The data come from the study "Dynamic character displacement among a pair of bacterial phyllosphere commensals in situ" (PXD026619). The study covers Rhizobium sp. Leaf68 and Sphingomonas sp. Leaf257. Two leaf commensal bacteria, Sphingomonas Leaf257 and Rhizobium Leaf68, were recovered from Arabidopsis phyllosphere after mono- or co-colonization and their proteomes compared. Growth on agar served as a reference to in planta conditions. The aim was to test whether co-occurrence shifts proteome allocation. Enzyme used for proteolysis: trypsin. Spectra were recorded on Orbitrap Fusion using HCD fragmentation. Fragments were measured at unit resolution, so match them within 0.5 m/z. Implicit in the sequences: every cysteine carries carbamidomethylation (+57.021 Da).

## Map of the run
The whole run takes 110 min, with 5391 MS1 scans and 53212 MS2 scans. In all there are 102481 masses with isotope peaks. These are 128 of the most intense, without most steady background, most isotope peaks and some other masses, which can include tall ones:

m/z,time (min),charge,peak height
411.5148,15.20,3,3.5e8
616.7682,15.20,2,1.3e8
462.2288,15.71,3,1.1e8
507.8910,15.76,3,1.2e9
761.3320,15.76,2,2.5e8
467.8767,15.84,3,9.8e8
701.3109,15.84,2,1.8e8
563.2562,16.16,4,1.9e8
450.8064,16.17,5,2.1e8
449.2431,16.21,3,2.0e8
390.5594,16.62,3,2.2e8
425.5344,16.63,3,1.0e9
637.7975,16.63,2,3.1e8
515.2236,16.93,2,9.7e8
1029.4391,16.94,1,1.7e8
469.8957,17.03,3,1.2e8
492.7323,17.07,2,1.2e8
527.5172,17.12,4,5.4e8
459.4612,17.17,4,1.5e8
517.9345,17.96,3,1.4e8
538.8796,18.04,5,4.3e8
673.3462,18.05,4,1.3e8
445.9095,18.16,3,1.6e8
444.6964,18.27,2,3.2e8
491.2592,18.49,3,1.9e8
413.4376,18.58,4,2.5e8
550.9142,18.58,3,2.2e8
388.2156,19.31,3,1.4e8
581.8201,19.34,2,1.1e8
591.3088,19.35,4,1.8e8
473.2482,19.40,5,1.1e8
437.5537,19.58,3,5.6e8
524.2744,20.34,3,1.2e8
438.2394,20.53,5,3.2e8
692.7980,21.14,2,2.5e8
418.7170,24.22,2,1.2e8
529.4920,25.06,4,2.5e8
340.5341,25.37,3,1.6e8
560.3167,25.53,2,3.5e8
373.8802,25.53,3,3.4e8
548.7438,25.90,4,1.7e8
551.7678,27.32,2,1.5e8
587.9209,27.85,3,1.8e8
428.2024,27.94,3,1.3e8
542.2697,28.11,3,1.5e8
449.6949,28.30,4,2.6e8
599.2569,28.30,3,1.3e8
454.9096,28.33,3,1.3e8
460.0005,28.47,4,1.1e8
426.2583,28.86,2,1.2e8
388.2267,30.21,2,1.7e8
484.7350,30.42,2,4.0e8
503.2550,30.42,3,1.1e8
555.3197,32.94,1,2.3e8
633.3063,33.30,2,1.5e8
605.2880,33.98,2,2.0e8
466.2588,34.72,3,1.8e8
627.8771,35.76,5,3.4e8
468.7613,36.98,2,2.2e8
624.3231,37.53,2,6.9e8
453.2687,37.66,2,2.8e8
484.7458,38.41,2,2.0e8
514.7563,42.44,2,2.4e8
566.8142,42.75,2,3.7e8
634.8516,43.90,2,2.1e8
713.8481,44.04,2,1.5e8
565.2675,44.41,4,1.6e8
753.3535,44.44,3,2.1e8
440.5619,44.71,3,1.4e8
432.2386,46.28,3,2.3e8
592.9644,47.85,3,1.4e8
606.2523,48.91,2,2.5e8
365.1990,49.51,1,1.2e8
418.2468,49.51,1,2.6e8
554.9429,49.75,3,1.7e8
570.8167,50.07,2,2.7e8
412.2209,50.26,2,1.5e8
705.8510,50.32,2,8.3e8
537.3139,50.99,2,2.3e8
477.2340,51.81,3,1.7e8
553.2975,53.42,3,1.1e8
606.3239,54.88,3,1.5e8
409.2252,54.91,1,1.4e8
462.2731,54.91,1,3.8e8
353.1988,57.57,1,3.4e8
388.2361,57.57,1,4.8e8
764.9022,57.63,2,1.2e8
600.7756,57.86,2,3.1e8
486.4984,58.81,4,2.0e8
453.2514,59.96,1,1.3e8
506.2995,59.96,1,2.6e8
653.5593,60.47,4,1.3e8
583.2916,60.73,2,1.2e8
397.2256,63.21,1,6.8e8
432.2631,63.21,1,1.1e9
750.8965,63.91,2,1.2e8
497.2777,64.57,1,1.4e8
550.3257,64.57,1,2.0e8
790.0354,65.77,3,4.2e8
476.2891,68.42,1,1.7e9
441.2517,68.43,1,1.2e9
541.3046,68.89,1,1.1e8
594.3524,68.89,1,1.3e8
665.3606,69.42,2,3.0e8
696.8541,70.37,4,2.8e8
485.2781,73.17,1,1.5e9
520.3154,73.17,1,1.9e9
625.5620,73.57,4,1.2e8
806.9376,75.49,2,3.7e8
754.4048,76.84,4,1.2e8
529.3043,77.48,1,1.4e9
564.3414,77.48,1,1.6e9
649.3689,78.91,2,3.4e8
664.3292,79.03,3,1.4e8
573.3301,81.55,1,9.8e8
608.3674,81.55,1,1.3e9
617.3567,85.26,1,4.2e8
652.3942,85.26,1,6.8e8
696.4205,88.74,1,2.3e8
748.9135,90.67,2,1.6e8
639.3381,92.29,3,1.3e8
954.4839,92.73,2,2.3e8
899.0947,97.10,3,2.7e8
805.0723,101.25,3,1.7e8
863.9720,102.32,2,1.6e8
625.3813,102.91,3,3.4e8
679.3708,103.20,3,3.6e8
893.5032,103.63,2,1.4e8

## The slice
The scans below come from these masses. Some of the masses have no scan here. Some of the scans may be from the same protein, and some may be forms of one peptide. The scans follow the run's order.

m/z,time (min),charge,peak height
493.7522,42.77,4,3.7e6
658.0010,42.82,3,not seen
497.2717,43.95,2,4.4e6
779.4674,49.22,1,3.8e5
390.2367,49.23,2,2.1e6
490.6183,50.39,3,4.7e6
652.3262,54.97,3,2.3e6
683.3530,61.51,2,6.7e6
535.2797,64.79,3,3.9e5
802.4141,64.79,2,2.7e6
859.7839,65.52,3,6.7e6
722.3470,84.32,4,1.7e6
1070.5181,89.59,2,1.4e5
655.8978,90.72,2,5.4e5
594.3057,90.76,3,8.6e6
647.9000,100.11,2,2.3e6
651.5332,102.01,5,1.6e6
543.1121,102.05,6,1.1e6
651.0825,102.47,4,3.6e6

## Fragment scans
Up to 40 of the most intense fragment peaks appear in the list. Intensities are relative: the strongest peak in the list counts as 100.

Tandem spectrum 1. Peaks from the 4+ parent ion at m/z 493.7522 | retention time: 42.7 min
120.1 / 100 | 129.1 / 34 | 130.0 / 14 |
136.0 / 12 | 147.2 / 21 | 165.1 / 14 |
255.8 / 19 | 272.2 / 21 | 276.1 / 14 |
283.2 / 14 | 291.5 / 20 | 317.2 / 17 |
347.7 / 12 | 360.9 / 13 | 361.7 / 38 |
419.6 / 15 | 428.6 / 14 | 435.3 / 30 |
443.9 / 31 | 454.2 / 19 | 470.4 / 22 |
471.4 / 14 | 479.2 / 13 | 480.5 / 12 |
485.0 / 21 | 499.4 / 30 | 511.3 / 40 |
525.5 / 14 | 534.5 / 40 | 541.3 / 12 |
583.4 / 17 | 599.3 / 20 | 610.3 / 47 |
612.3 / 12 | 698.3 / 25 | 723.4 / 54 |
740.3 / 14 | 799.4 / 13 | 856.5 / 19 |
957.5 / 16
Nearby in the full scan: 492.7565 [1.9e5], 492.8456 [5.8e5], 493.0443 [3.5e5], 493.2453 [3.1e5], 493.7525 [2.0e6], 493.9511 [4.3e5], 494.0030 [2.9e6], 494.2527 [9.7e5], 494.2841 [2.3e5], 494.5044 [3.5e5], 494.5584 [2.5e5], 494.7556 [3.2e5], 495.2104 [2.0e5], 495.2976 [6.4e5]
Marked peaks: 147.2 is y1+ +K, 317.2 is y3+ +GL, 454.2 is y4+ +H, 583.4 is y5+ +E, 698.3 is y6+ +D, 799.4 is y7+ +T, 856.5 is y8+ +G, 957.5 is y9+ +T, 479.2 is y9++, 740.3 is b7+, 129.1 is y1-H2O+, 470.4 is y9-H2O++, 511.3 is b5-NH3+, 610.3 is b6-NH3+, 499.4 is b9-H2O++, 599.3 is a6+, 723.4 is y13++ or b7-NH3+, 120.1 is immonium F
Ranked matches: {"QAGRDVLFQTGTDEHGLK": 0.99}

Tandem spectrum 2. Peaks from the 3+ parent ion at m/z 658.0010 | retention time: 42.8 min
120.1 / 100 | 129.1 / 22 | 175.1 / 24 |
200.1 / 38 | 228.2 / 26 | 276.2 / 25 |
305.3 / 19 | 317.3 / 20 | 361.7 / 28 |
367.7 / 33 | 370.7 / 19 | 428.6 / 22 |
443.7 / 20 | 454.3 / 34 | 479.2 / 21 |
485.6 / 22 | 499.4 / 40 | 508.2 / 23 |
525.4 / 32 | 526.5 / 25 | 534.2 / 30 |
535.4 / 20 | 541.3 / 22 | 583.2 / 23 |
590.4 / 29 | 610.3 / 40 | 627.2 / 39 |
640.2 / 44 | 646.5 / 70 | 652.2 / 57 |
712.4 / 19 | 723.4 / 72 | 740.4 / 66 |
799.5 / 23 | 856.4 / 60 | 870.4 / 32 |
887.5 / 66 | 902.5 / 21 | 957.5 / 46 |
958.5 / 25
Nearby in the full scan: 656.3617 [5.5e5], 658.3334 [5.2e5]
Same neutral mass as scan 1, at another charge and at about the same time. Shared peaks include scan 1's b7+, y3+, y4+, y7+, y8+, y9+ and y9++.
Marked peaks: 317.3 is y3+ +GLK, 454.3 is y4+ +H, 799.5 is y7+ +TDE, 856.4 is y8+ +G, 957.5 is y9+ +T, 479.2 is y9++, 200.1 is b2+ +QA, 627.2 is b6+, 740.4 is b7+ +L, 370.7 is b7++, 887.5 is b8+ +F, 508.2 is b9++ +Q, 610.3 is b6-NH3+, 870.4 is b8-NH3+, 499.4 is b9-H2O++, 712.4 is a7+, 129.1 is y1-H2O+ or b3++, 652.2 is precursor-H2O+++, 120.1 is immonium F, 958.5 is y9+ isotope
Ranked matches: {"QAGRDVLFQTGTDEHGLK": 0.99}

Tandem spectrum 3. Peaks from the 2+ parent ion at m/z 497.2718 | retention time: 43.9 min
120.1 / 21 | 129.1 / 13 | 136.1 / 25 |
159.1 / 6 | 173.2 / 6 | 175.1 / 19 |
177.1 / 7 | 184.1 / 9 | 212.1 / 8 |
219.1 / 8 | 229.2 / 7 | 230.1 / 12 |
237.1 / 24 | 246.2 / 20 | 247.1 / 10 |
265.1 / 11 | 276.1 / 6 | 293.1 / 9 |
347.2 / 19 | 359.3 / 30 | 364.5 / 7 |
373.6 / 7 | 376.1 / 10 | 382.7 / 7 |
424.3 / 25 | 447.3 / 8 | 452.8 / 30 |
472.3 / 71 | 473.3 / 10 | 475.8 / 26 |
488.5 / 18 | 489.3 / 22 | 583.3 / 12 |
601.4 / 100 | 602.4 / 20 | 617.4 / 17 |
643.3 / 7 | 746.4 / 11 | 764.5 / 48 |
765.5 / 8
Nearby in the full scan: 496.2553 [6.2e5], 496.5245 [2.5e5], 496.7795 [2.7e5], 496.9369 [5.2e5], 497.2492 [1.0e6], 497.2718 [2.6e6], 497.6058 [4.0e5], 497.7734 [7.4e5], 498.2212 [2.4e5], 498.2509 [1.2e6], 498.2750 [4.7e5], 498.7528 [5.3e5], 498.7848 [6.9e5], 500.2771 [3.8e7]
Marked peaks: 175.1 is y1+ +R, 246.2 is y2+ +A, 359.3 is y3+ +I, 472.3 is y4+ +L, 601.4 is y5+ +E, 764.5 is y6+ +Y, 382.7 is y6++, 129.1 is b2+ +AG, 230.1 is b3+ +T, 229.2 is y2-NH3+, 746.4 is y6-H2O+, 452.8 is y8-H2O++, 212.1 is b3-H2O+, 617.4 is b6-H2O+, 488.5 is precursor-H2O++, 136.1 is immonium Y, 473.3 is y4+ isotope, 602.4 is y5+ isotope, 765.5 is y6+ isotope
Ranked matches: {"AGTYELIAR": 0.99}

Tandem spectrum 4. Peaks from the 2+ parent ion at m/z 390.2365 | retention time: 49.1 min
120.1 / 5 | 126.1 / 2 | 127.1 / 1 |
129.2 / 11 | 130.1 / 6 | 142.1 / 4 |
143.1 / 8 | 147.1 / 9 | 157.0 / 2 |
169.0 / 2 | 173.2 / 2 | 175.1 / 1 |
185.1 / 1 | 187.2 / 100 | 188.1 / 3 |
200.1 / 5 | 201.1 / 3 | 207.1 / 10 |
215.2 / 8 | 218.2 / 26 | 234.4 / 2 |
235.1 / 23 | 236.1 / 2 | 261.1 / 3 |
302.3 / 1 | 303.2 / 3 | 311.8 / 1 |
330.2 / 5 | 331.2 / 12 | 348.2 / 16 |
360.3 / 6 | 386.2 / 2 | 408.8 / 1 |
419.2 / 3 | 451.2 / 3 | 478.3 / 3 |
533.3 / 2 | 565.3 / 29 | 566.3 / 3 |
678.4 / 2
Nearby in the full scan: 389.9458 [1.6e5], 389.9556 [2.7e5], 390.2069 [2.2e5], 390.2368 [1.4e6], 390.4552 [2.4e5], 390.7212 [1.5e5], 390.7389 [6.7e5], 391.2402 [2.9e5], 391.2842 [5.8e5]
Marked peaks: 147.1 is y1+ +K, 218.2 is y2+ +A, 331.2 is y3+ +I, 478.3 is y4+ +F, 565.3 is y5+ +S, 678.4 is y6+ +L, 215.2 is b2+ +TL, 129.2 is y1-H2O+, 200.1 is y2-H2O+, 187.2 is a2+, 120.1 is immonium F, 566.3 is y5+ isotope
Ranked matches: {"TLSFIAK": 0.95}

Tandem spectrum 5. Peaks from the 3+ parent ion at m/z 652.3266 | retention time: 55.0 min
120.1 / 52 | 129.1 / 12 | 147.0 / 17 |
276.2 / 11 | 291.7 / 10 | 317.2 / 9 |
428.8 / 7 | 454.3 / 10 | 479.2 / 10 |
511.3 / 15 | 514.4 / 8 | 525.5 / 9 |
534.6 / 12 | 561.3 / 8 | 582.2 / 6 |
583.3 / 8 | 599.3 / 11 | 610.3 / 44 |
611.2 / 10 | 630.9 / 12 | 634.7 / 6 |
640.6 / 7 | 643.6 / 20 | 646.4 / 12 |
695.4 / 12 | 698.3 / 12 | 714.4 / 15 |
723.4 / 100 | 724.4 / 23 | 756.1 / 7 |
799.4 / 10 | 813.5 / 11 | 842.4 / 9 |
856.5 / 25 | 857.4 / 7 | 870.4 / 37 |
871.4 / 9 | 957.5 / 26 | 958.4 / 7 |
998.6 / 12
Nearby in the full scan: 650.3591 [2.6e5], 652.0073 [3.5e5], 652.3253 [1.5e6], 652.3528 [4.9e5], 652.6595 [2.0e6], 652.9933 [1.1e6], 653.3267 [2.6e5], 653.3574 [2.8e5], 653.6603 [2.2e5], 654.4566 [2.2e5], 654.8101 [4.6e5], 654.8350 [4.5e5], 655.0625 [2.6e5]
Compared with scan 1, this peptide measures about 17.02 Da lighter. The peaks in common include scan 1's y3+, y4+, y5+, y6+, y7+, y8+, y9+ and y9++. Moved by the same mass: that scan's b7+ to 723.4.
Marked peaks: 147.0 is y1+ +K, 317.2 is y3+ +GL, 454.3 is y4+ +H, 583.3 is y5+ +E, 698.3 is y6+ +D, 799.4 is y7+ +T, 856.5 is y8+ +G, 428.8 is y8++, 957.5 is y9+ +T, 479.2 is y9++, 511.3 is b5+, 610.3 is b6+ +V, 723.4 is b7+ +L, 870.4 is b8+ +F, 998.6 is b9+ +Q, 129.1 is y1-H2O+, 582.2 is a6+, 695.4 is a7+, 842.4 is a8+, 646.4 is precursor-H2O+++, 120.1 is immonium F, 611.2 is b6+ isotope, 724.4 is b7+ isotope, 857.4 is y8+ isotope, 871.4 is b8+ isotope, 958.4 is y9+ isotope
Ranked matches: {"[Gln->pyro-Glu]-QAGRDVLFQTGTDEHGLK": 0.99}

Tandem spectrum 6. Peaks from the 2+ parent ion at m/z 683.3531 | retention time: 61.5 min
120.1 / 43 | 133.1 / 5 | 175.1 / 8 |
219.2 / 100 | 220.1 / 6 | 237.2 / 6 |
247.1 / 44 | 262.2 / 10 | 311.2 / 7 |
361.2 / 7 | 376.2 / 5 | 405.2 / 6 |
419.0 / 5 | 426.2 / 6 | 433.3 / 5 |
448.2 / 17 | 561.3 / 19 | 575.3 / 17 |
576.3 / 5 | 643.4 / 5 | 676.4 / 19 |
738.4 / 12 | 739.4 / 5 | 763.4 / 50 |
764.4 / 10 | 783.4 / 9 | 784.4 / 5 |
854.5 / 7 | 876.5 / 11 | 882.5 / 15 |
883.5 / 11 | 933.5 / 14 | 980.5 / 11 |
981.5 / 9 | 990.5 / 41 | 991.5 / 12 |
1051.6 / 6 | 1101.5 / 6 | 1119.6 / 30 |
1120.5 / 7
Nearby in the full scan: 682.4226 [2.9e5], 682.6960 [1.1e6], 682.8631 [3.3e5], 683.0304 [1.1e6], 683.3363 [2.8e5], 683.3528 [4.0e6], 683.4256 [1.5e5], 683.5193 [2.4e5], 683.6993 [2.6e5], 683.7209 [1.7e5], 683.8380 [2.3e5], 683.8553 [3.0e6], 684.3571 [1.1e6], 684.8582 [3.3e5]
Marked peaks: 175.1 is y1+ +R, 262.2 is y2+ +S, 361.2 is y3+ +V, 448.2 is y4+ +S, 561.3 is y5+ +L, 676.4 is y6+ +D, 763.4 is y7+ +S, 876.5 is y8+ +L, 933.5 is y9+ +G, 990.5 is y10+ +G, 1119.6 is y11+ +E, 247.1 is b2+ +FV, 376.2 is b3+ +E, 433.3 is b4+ +G, 1101.5 is y11-H2O+, 219.2 is a2+, 405.2 is a4+, 575.3 is a6+, 764.4 is y7+ isotope, 991.5 is y10+ isotope, 1120.5 is y11+ isotope
Ranked matches: {"FVEGGLSDLSVSR": 0.99}

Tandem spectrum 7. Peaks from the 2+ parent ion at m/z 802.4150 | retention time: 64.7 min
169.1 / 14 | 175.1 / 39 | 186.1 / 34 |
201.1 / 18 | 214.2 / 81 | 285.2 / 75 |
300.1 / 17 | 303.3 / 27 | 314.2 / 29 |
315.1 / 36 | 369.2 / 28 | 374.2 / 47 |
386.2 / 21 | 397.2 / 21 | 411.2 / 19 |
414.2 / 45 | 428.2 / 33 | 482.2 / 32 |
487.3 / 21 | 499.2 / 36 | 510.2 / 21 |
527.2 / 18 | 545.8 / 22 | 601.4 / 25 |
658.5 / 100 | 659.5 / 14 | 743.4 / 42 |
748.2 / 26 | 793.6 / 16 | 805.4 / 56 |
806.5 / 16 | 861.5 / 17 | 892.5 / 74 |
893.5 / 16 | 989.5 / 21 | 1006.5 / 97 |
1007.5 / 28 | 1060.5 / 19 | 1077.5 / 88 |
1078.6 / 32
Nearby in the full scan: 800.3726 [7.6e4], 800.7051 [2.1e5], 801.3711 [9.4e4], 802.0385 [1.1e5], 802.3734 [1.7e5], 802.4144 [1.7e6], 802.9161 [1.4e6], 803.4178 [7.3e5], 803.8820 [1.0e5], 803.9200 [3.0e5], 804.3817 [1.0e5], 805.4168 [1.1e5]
Marked peaks: 175.1 is y1+ +R, 303.3 is y2+ +Q, 374.2 is y3+ +A, 487.3 is y4+ +L, 601.4 is y5+ +N, 658.5 is y6+ +G, 805.4 is y7+ +F, 892.5 is y8+ +S, 1006.5 is y9+ +N, 1077.5 is y10+ +A, 214.2 is b2+ +VN, 285.2 is b3+ +A, 414.2 is b4+ +E, 527.2 is b5+ +L, 989.5 is y9-NH3+, 1060.5 is y10-NH3+, 397.2 is b4-NH3+, 510.2 is b5-NH3+, 186.1 is a2+, 386.2 is a4+, 793.6 is precursor-H2O++, 659.5 is y6+ isotope, 806.5 is y7+ isotope, 893.5 is y8+ isotope, 1007.5 is y9+ isotope, 1078.6 is y10+ isotope
Ranked matches: {"VNAELANSFGNLAQR": 0.99}

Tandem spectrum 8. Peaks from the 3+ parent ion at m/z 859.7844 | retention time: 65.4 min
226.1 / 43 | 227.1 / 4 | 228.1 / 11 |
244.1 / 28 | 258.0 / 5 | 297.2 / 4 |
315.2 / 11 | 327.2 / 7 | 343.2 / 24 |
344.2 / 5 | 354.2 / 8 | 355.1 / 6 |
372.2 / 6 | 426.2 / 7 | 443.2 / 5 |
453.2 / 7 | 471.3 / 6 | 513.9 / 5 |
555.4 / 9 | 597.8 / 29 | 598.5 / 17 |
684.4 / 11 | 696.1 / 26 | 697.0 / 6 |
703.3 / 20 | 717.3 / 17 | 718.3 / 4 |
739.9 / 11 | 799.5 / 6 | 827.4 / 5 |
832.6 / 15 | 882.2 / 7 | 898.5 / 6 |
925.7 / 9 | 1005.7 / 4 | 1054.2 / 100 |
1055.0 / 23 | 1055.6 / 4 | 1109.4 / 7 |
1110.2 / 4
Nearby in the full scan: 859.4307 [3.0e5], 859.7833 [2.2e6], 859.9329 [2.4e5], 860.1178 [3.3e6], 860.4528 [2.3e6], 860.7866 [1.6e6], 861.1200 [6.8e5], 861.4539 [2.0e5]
Marked peaks: 555.4 is y5+, 684.4 is y6+ +E, 799.5 is y7+ +D, 898.5 is y8+ +V, 513.9 is y9++ +K, 597.8 is y11++ +PA, 696.1 is y13++ +PV, 832.6 is y16++ +TGD, 882.2 is y17++ +V, 925.7 is y18++ +S, 1005.7 is y19++ +C, 1054.2 is y20++ +P, 703.3 is y20+++, 244.1 is b3+ +GSV, 343.2 is b4+ +V, 471.3 is b5+ +Q, 1110.2 is b22++, 226.1 is b3-H2O+, 453.2 is b5-H2O+, 315.2 is a4+
Ranked matches: {"GSVVQPCSVTGDPVPAKVDEPVALR": 0.99}

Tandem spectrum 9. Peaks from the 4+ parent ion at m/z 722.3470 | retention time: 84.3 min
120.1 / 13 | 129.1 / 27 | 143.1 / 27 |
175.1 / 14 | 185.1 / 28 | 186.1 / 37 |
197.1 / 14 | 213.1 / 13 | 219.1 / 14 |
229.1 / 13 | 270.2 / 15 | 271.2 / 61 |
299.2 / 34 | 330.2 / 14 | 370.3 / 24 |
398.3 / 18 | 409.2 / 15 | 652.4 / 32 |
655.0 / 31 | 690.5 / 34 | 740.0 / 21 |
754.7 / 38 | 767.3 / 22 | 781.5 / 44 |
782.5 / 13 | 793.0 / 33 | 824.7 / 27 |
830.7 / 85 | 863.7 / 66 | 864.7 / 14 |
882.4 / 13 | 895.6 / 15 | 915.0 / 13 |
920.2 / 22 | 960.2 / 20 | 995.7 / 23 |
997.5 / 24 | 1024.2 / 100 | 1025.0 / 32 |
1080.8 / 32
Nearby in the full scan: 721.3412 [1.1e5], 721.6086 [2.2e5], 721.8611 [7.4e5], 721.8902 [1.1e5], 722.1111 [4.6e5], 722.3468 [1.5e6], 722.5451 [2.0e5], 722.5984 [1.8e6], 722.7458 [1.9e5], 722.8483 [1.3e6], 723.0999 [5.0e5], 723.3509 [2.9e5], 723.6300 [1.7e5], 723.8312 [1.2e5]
Marked peaks: 175.1 is y1+ +R, 409.2 is y3+ +YA, 652.4 is y5+ +GW, 767.3 is y6+ +D, 882.4 is y7+ +D, 997.5 is y8+ +D, 895.6 is y15++, 960.2 is y16++ +E, 995.7 is y17++ +A, 1024.2 is y18++ +G, 1080.8 is y19++ +L, 754.7 is y20+++ +T, 793.0 is y21+++ +D, 863.7 is y23+++ +VL, 920.2 is y25+++ +GL, 129.1 is b2+ +GA, 186.1 is b3+ +G, 299.2 is b4+ +L, 398.3 is b5+ +V, 229.1 is y2-NH3+, 271.2 is a4+, 370.3 is a5+, 830.7 is y22+++ or y14++
Ranked matches: {"GAGLVLDTLGAEERDHAAIDDDGWYAR": 0.99}

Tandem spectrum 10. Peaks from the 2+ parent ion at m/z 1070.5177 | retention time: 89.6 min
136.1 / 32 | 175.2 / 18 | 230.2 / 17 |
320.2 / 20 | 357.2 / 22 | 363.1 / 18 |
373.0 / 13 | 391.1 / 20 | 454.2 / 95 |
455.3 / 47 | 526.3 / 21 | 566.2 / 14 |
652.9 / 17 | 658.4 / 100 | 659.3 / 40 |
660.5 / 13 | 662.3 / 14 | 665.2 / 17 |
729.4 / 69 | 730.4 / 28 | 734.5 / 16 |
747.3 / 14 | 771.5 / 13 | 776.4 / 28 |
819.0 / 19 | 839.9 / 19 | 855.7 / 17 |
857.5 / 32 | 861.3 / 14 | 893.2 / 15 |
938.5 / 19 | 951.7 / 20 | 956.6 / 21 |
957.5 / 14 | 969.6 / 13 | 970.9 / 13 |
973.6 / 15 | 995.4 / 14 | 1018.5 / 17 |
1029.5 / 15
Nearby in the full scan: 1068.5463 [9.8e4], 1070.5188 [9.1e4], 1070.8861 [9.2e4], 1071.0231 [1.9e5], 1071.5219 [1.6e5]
Marked peaks: 175.2 is y1+ +R, 658.4 is y5+, 729.4 is y6+ +A, 857.5 is y7+ +Q, 956.6 is y8+ +V, 320.2 is b3+ +GVY, 665.2 is b6+ +ACN, 357.2 is y3-H2O+, 776.4 is b7-NH3+, 938.5 is y8-H2O+ or b8-H2O+, 136.1 is immonium Y, 659.3 is y5+ isotope, 730.4 is y6+ isotope, 957.5 is y8+ isotope
Ranked matches: {"GVYACNQYIDVQAPWSLR": 0.90}

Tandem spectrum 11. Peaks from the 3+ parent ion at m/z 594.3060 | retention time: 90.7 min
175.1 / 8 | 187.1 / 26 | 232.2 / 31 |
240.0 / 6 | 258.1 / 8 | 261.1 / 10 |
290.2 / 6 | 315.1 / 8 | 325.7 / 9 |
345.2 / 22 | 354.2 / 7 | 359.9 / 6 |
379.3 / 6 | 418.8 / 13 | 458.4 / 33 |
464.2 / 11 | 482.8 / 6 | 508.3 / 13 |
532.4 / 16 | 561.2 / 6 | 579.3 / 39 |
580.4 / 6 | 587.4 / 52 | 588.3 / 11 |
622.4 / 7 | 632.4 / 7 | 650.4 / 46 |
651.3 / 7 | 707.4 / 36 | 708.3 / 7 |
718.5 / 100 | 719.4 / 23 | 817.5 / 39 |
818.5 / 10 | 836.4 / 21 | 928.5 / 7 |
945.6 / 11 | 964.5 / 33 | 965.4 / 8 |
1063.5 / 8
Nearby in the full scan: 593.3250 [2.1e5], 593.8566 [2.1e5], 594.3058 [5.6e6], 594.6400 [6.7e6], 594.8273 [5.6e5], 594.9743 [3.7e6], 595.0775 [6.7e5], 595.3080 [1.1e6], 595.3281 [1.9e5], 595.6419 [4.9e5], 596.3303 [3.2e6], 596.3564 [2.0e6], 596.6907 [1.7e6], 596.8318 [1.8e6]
Marked peaks: 175.1 is y1+ +R, 345.2 is y3+ +VA, 458.4 is y4+ +L, 587.4 is y5+ +E, 718.5 is y6+ +M, 359.9 is y6++, 817.5 is y7+ +V, 945.6 is y8+ +Q, 379.3 is b4+, 508.3 is b5+ +E, 579.3 is b6+ +A, 650.4 is b7+ +A, 325.7 is b7++, 707.4 is b8+ +G, 354.2 is b8++, 836.4 is b9+ +E, 418.8 is b9++, 964.5 is b10+ +Q, 482.8 is b10++, 1063.5 is b11+ +V, 532.4 is b11++, 928.5 is y8-NH3+, 464.2 is y8-H2O++, 561.2 is b6-H2O+, 632.4 is b7-H2O+, 622.4 is a7+, 580.4 is b6+ isotope, 588.3 is y5+ isotope, 651.3 is b7+ isotope, 708.3 is b8+ isotope, 719.4 is y6+ isotope, 818.5 is y7+ isotope, 965.4 is b10+ isotope
Ranked matches: {"HGIAEAAGEQVMELVAR": 0.99}

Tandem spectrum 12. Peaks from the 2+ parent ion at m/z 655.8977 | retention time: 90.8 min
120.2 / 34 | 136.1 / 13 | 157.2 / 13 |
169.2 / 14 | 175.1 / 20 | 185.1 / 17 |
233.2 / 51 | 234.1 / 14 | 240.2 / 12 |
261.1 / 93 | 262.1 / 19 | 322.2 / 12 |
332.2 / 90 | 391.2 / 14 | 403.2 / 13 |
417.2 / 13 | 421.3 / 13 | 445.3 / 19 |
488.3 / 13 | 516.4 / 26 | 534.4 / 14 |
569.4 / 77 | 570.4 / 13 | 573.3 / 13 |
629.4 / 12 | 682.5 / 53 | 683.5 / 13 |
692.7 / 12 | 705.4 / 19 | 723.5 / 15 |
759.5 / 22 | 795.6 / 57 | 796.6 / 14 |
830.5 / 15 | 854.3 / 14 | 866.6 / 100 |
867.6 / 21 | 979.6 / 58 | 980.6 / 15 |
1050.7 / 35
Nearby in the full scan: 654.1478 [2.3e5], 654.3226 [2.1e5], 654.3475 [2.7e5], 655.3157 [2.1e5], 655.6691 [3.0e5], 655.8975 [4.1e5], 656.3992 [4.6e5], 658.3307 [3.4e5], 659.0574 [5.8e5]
Marked peaks: 175.1 is y1+ +R, 569.4 is y5+, 682.5 is y6+ +L, 795.6 is y7+ +I, 866.6 is y8+ +A, 979.6 is y9+ +I, 1050.7 is y10+ +A, 261.1 is b2+ +M[Oxidation]L, 332.2 is b3+ +A, 445.3 is b4+ +I, 516.4 is b5+ +A, 629.4 is b6+ +I, 157.2 is y1-H2O+, 120.2 is a1+, 233.2 is a2+, 417.2 is a4+, 488.3 is a5+, 570.4 is y5+ isotope, 683.5 is y6+ isotope, 796.6 is y7+ isotope, 867.6 is y8+ isotope, 980.6 is y9+ isotope
Ranked matches: {"M[Oxidation]LAIAILPVTPR": 0.99}

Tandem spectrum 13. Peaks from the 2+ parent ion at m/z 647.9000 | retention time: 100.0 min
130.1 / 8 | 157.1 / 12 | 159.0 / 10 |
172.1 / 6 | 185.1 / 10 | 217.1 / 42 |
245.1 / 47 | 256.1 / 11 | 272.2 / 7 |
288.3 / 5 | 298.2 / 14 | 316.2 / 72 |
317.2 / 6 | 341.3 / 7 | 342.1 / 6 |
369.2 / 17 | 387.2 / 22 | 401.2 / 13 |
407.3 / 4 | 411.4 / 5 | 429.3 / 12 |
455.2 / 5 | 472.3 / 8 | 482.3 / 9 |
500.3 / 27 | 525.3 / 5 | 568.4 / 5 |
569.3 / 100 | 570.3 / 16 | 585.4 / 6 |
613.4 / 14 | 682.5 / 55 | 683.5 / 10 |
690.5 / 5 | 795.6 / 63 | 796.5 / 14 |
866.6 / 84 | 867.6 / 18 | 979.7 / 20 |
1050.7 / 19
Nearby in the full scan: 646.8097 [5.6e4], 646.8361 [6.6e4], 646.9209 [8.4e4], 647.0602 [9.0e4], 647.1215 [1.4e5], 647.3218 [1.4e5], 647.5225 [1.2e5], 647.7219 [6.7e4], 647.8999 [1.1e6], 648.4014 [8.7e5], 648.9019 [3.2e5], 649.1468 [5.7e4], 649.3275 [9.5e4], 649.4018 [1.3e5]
Against scan 12, the neutral mass is about 16.00 Da lighter. Shared peaks include that scan's y5+, y6+, y7+, y8+, y9+ and y10+. Moved by the same mass: that scan's b2+ to 245.1, b3+ to 316.2, b4+ to 429.3, b5+ to 500.3, b6+ to 613.4.
Marked peaks: 272.2 is y2+ +PR, 569.3 is y5+ +PVT, 682.5 is y6+ +L, 795.6 is y7+ +I, 866.6 is y8+ +A, 979.7 is y9+ +I, 1050.7 is y10+ +A, 245.1 is b2+ +ML, 316.2 is b3+ +A, 429.3 is b4+ +I, 500.3 is b5+ +A, 613.4 is b6+ +I, 157.1 is y1-H2O+, 455.2 is y4-NH3+, 298.2 is b3-H2O+, 411.4 is b4-H2O+, 482.3 is b5-H2O+, 217.1 is a2+, 288.3 is a3+, 401.2 is a4+, 585.4 is a6+, 570.3 is y5+ isotope, 683.5 is y6+ isotope, 796.5 is y7+ isotope, 867.6 is y8+ isotope
Ranked matches: {"MLAIAILPVTPR": 0.99}

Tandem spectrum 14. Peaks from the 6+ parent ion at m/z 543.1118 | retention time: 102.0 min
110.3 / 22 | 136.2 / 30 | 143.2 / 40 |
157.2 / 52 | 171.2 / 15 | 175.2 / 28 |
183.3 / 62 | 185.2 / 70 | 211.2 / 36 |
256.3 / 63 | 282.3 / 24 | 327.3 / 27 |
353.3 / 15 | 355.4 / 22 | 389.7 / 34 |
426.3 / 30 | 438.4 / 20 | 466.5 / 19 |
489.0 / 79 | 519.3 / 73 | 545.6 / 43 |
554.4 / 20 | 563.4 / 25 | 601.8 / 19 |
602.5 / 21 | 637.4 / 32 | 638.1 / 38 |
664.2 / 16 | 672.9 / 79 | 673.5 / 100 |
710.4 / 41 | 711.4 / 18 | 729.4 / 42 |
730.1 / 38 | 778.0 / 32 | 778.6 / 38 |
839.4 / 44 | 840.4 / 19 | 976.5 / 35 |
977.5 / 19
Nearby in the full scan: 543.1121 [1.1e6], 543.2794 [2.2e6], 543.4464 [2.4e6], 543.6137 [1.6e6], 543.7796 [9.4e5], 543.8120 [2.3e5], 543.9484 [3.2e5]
Marked peaks: 175.2 is y1+ +R, 426.3 is y3+ +NH, 563.4 is y4+ +H, 282.3 is y4++, 710.4 is y5+ +F, 839.4 is y6+ +E, 976.5 is y7+ +H, 489.0 is y7++, 545.6 is y8++ +L, 637.4 is y10++ +AL, 729.4 is y12++ +LA, 778.0 is y13++ +P, 185.2 is b2+ +LA, 256.3 is b3+ +A, 355.4 is b4+ +V, 554.4 is b6+ +QA, 327.3 is a4+, 157.2 is a2+ or y1-H2O+, 110.3 is immonium H, 136.2 is immonium Y, 711.4 is y5+ isotope, 840.4 is y6+ isotope, 977.5 is y7+ isotope
Ranked matches: {"LAAVQALYQHDMEQTPLAALLHEFHNHR": 0.99}

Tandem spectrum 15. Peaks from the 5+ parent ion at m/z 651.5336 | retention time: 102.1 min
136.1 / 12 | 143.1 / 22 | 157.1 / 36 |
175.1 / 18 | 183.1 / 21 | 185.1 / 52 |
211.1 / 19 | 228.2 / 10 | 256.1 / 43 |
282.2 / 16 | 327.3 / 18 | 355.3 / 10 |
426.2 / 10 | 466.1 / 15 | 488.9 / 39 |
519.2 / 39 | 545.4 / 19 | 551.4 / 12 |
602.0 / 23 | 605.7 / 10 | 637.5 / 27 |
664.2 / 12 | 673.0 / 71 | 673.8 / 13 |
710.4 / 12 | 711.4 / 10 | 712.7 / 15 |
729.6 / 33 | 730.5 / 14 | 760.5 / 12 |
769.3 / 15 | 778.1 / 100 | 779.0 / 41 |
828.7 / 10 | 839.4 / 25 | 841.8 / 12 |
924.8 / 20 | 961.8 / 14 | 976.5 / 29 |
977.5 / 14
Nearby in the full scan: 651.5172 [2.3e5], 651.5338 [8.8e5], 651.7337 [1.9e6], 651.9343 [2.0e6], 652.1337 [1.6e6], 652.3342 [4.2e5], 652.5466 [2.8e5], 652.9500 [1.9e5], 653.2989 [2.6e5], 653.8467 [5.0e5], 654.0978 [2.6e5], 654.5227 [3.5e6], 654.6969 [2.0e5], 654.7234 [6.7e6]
Same neutral mass as scan 14, in a different charge state and at about the same time. The peaks in common include that scan's y4++, y5+, y6+, y7+, y7++, y10++, y12++ and y13++.
Marked peaks: 175.1 is y1+ +R, 426.2 is y3+ +NH, 282.2 is y4++ +H, 710.4 is y5+ +F, 839.4 is y6+ +E, 976.5 is y7+ +H, 488.9 is y7++, 602.0 is y9++ +LL, 637.5 is y10++ +A, 673.0 is y11++ +A, 729.6 is y12++ +L, 778.1 is y13++ +P, 828.7 is y14++ +T, 185.1 is b2+ +LA, 256.1 is b3+ +A, 355.3 is b4+ +V, 228.2 is a3+, 327.3 is a4+, 157.1 is a2+ or y1-H2O+, 136.1 is immonium Y, 977.5 is y7+ isotope
Ranked matches: {"LAAVQALYQHDMEQTPLAALLHEFHNHR": 0.99}

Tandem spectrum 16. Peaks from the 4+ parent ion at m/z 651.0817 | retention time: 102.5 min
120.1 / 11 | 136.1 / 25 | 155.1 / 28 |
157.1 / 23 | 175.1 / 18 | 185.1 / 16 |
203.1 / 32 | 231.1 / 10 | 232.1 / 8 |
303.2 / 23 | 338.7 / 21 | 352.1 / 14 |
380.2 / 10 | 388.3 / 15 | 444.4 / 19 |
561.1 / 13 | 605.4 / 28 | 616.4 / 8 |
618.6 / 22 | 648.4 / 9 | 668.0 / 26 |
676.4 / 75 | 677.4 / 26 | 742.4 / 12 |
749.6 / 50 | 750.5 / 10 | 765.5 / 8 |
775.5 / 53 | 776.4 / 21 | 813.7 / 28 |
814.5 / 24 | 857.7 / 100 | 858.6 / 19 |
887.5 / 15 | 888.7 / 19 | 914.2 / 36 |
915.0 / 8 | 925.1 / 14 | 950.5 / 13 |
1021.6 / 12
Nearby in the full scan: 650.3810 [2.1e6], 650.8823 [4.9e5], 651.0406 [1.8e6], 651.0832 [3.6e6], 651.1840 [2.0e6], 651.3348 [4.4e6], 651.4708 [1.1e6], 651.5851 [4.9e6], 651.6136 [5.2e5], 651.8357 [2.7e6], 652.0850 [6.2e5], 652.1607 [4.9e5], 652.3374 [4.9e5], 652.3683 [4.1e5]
Marked peaks: 175.1 is y1+ +R, 303.2 is y2+ +K, 742.4 is y5+ +FYE, 950.5 is y7+ +HA, 1021.6 is y8+ +A, 561.1 is y9++ +V, 618.6 is y10++ +D, 668.0 is y11++ +V, 749.6 is y12++ +Y, 857.7 is y14++ +SE, 914.2 is y15++ +I, 352.1 is b3+ +HDV, 605.4 is b6+ +PVG, 676.4 is b7+ +A, 338.7 is b7++, 775.5 is b8+ +V, 388.3 is b8++, 888.7 is b9+ +I, 157.1 is y1-H2O+, 648.4 is a7+, 120.1 is immonium F, 136.1 is immonium Y, 677.4 is b7+ isotope, 776.4 is b8+ isotope
Ranked matches: {"HDVPVGAVISEYVDVAHAFYEKR": 0.99}

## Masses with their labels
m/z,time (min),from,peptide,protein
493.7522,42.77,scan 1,QAGRDVLFQTGTDEHGLK,metG
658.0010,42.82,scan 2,QAGRDVLFQTGTDEHGLK,metG
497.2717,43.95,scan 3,AGTYELIAR,nusB
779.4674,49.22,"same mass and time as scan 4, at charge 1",TLSFIAK,metG
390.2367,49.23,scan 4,TLSFIAK,metG
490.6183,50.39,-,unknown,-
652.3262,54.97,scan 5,[Gln->pyro-Glu]-QAGRDVLFQTGTDEHGLK,metG
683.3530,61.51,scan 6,FVEGGLSDLSVSR,metG
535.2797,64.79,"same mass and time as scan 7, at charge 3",VNAELANSFGNLAQR,metG
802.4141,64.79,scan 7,VNAELANSFGNLAQR,metG
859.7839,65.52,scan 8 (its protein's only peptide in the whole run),GSVVQPCSVTGDPVPAKVDEPVALR,DUF177 domain-containing protein (A0A7Y7URP4) (rests on one peptide)
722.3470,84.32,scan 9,GAGLVLDTLGAEERDHAAIDDDGWYAR,metG
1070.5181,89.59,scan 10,GVYACNQYIDVQAPWSLR,metG
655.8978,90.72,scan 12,M[Oxidation]LAIAILPVTPR,metG
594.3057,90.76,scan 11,HGIAEAAGEQVMELVAR,a variant or close relative of ilvD
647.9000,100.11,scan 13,MLAIAILPVTPR,metG
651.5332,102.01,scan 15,LAAVQALYQHDMEQTPLAALLHEFHNHR,nusB
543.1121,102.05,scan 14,LAAVQALYQHDMEQTPLAALLHEFHNHR,nusB
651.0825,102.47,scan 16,HDVPVGAVISEYVDVAHAFYEKR,nusB

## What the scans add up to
- Scans 1, 2, 4, 5, 6, 7, 9, 10, 12 and 13: 7 peptides of Methionine--tRNA ligase (metG, A0A147I4N8, Sphingomonas sanguinis). These scans cover residues 38-55, 197-209, 347-368, 417-434 and 454-492 of its 518 residues.
- Scans 3, 14, 15 and 16: 3 peptides of Transcription antitermination protein NusB (nusB, A0ABU5LUH9, Sphingomonas sanguinis). These scans cover residues 16-43 and 102-133 of its 151 residues.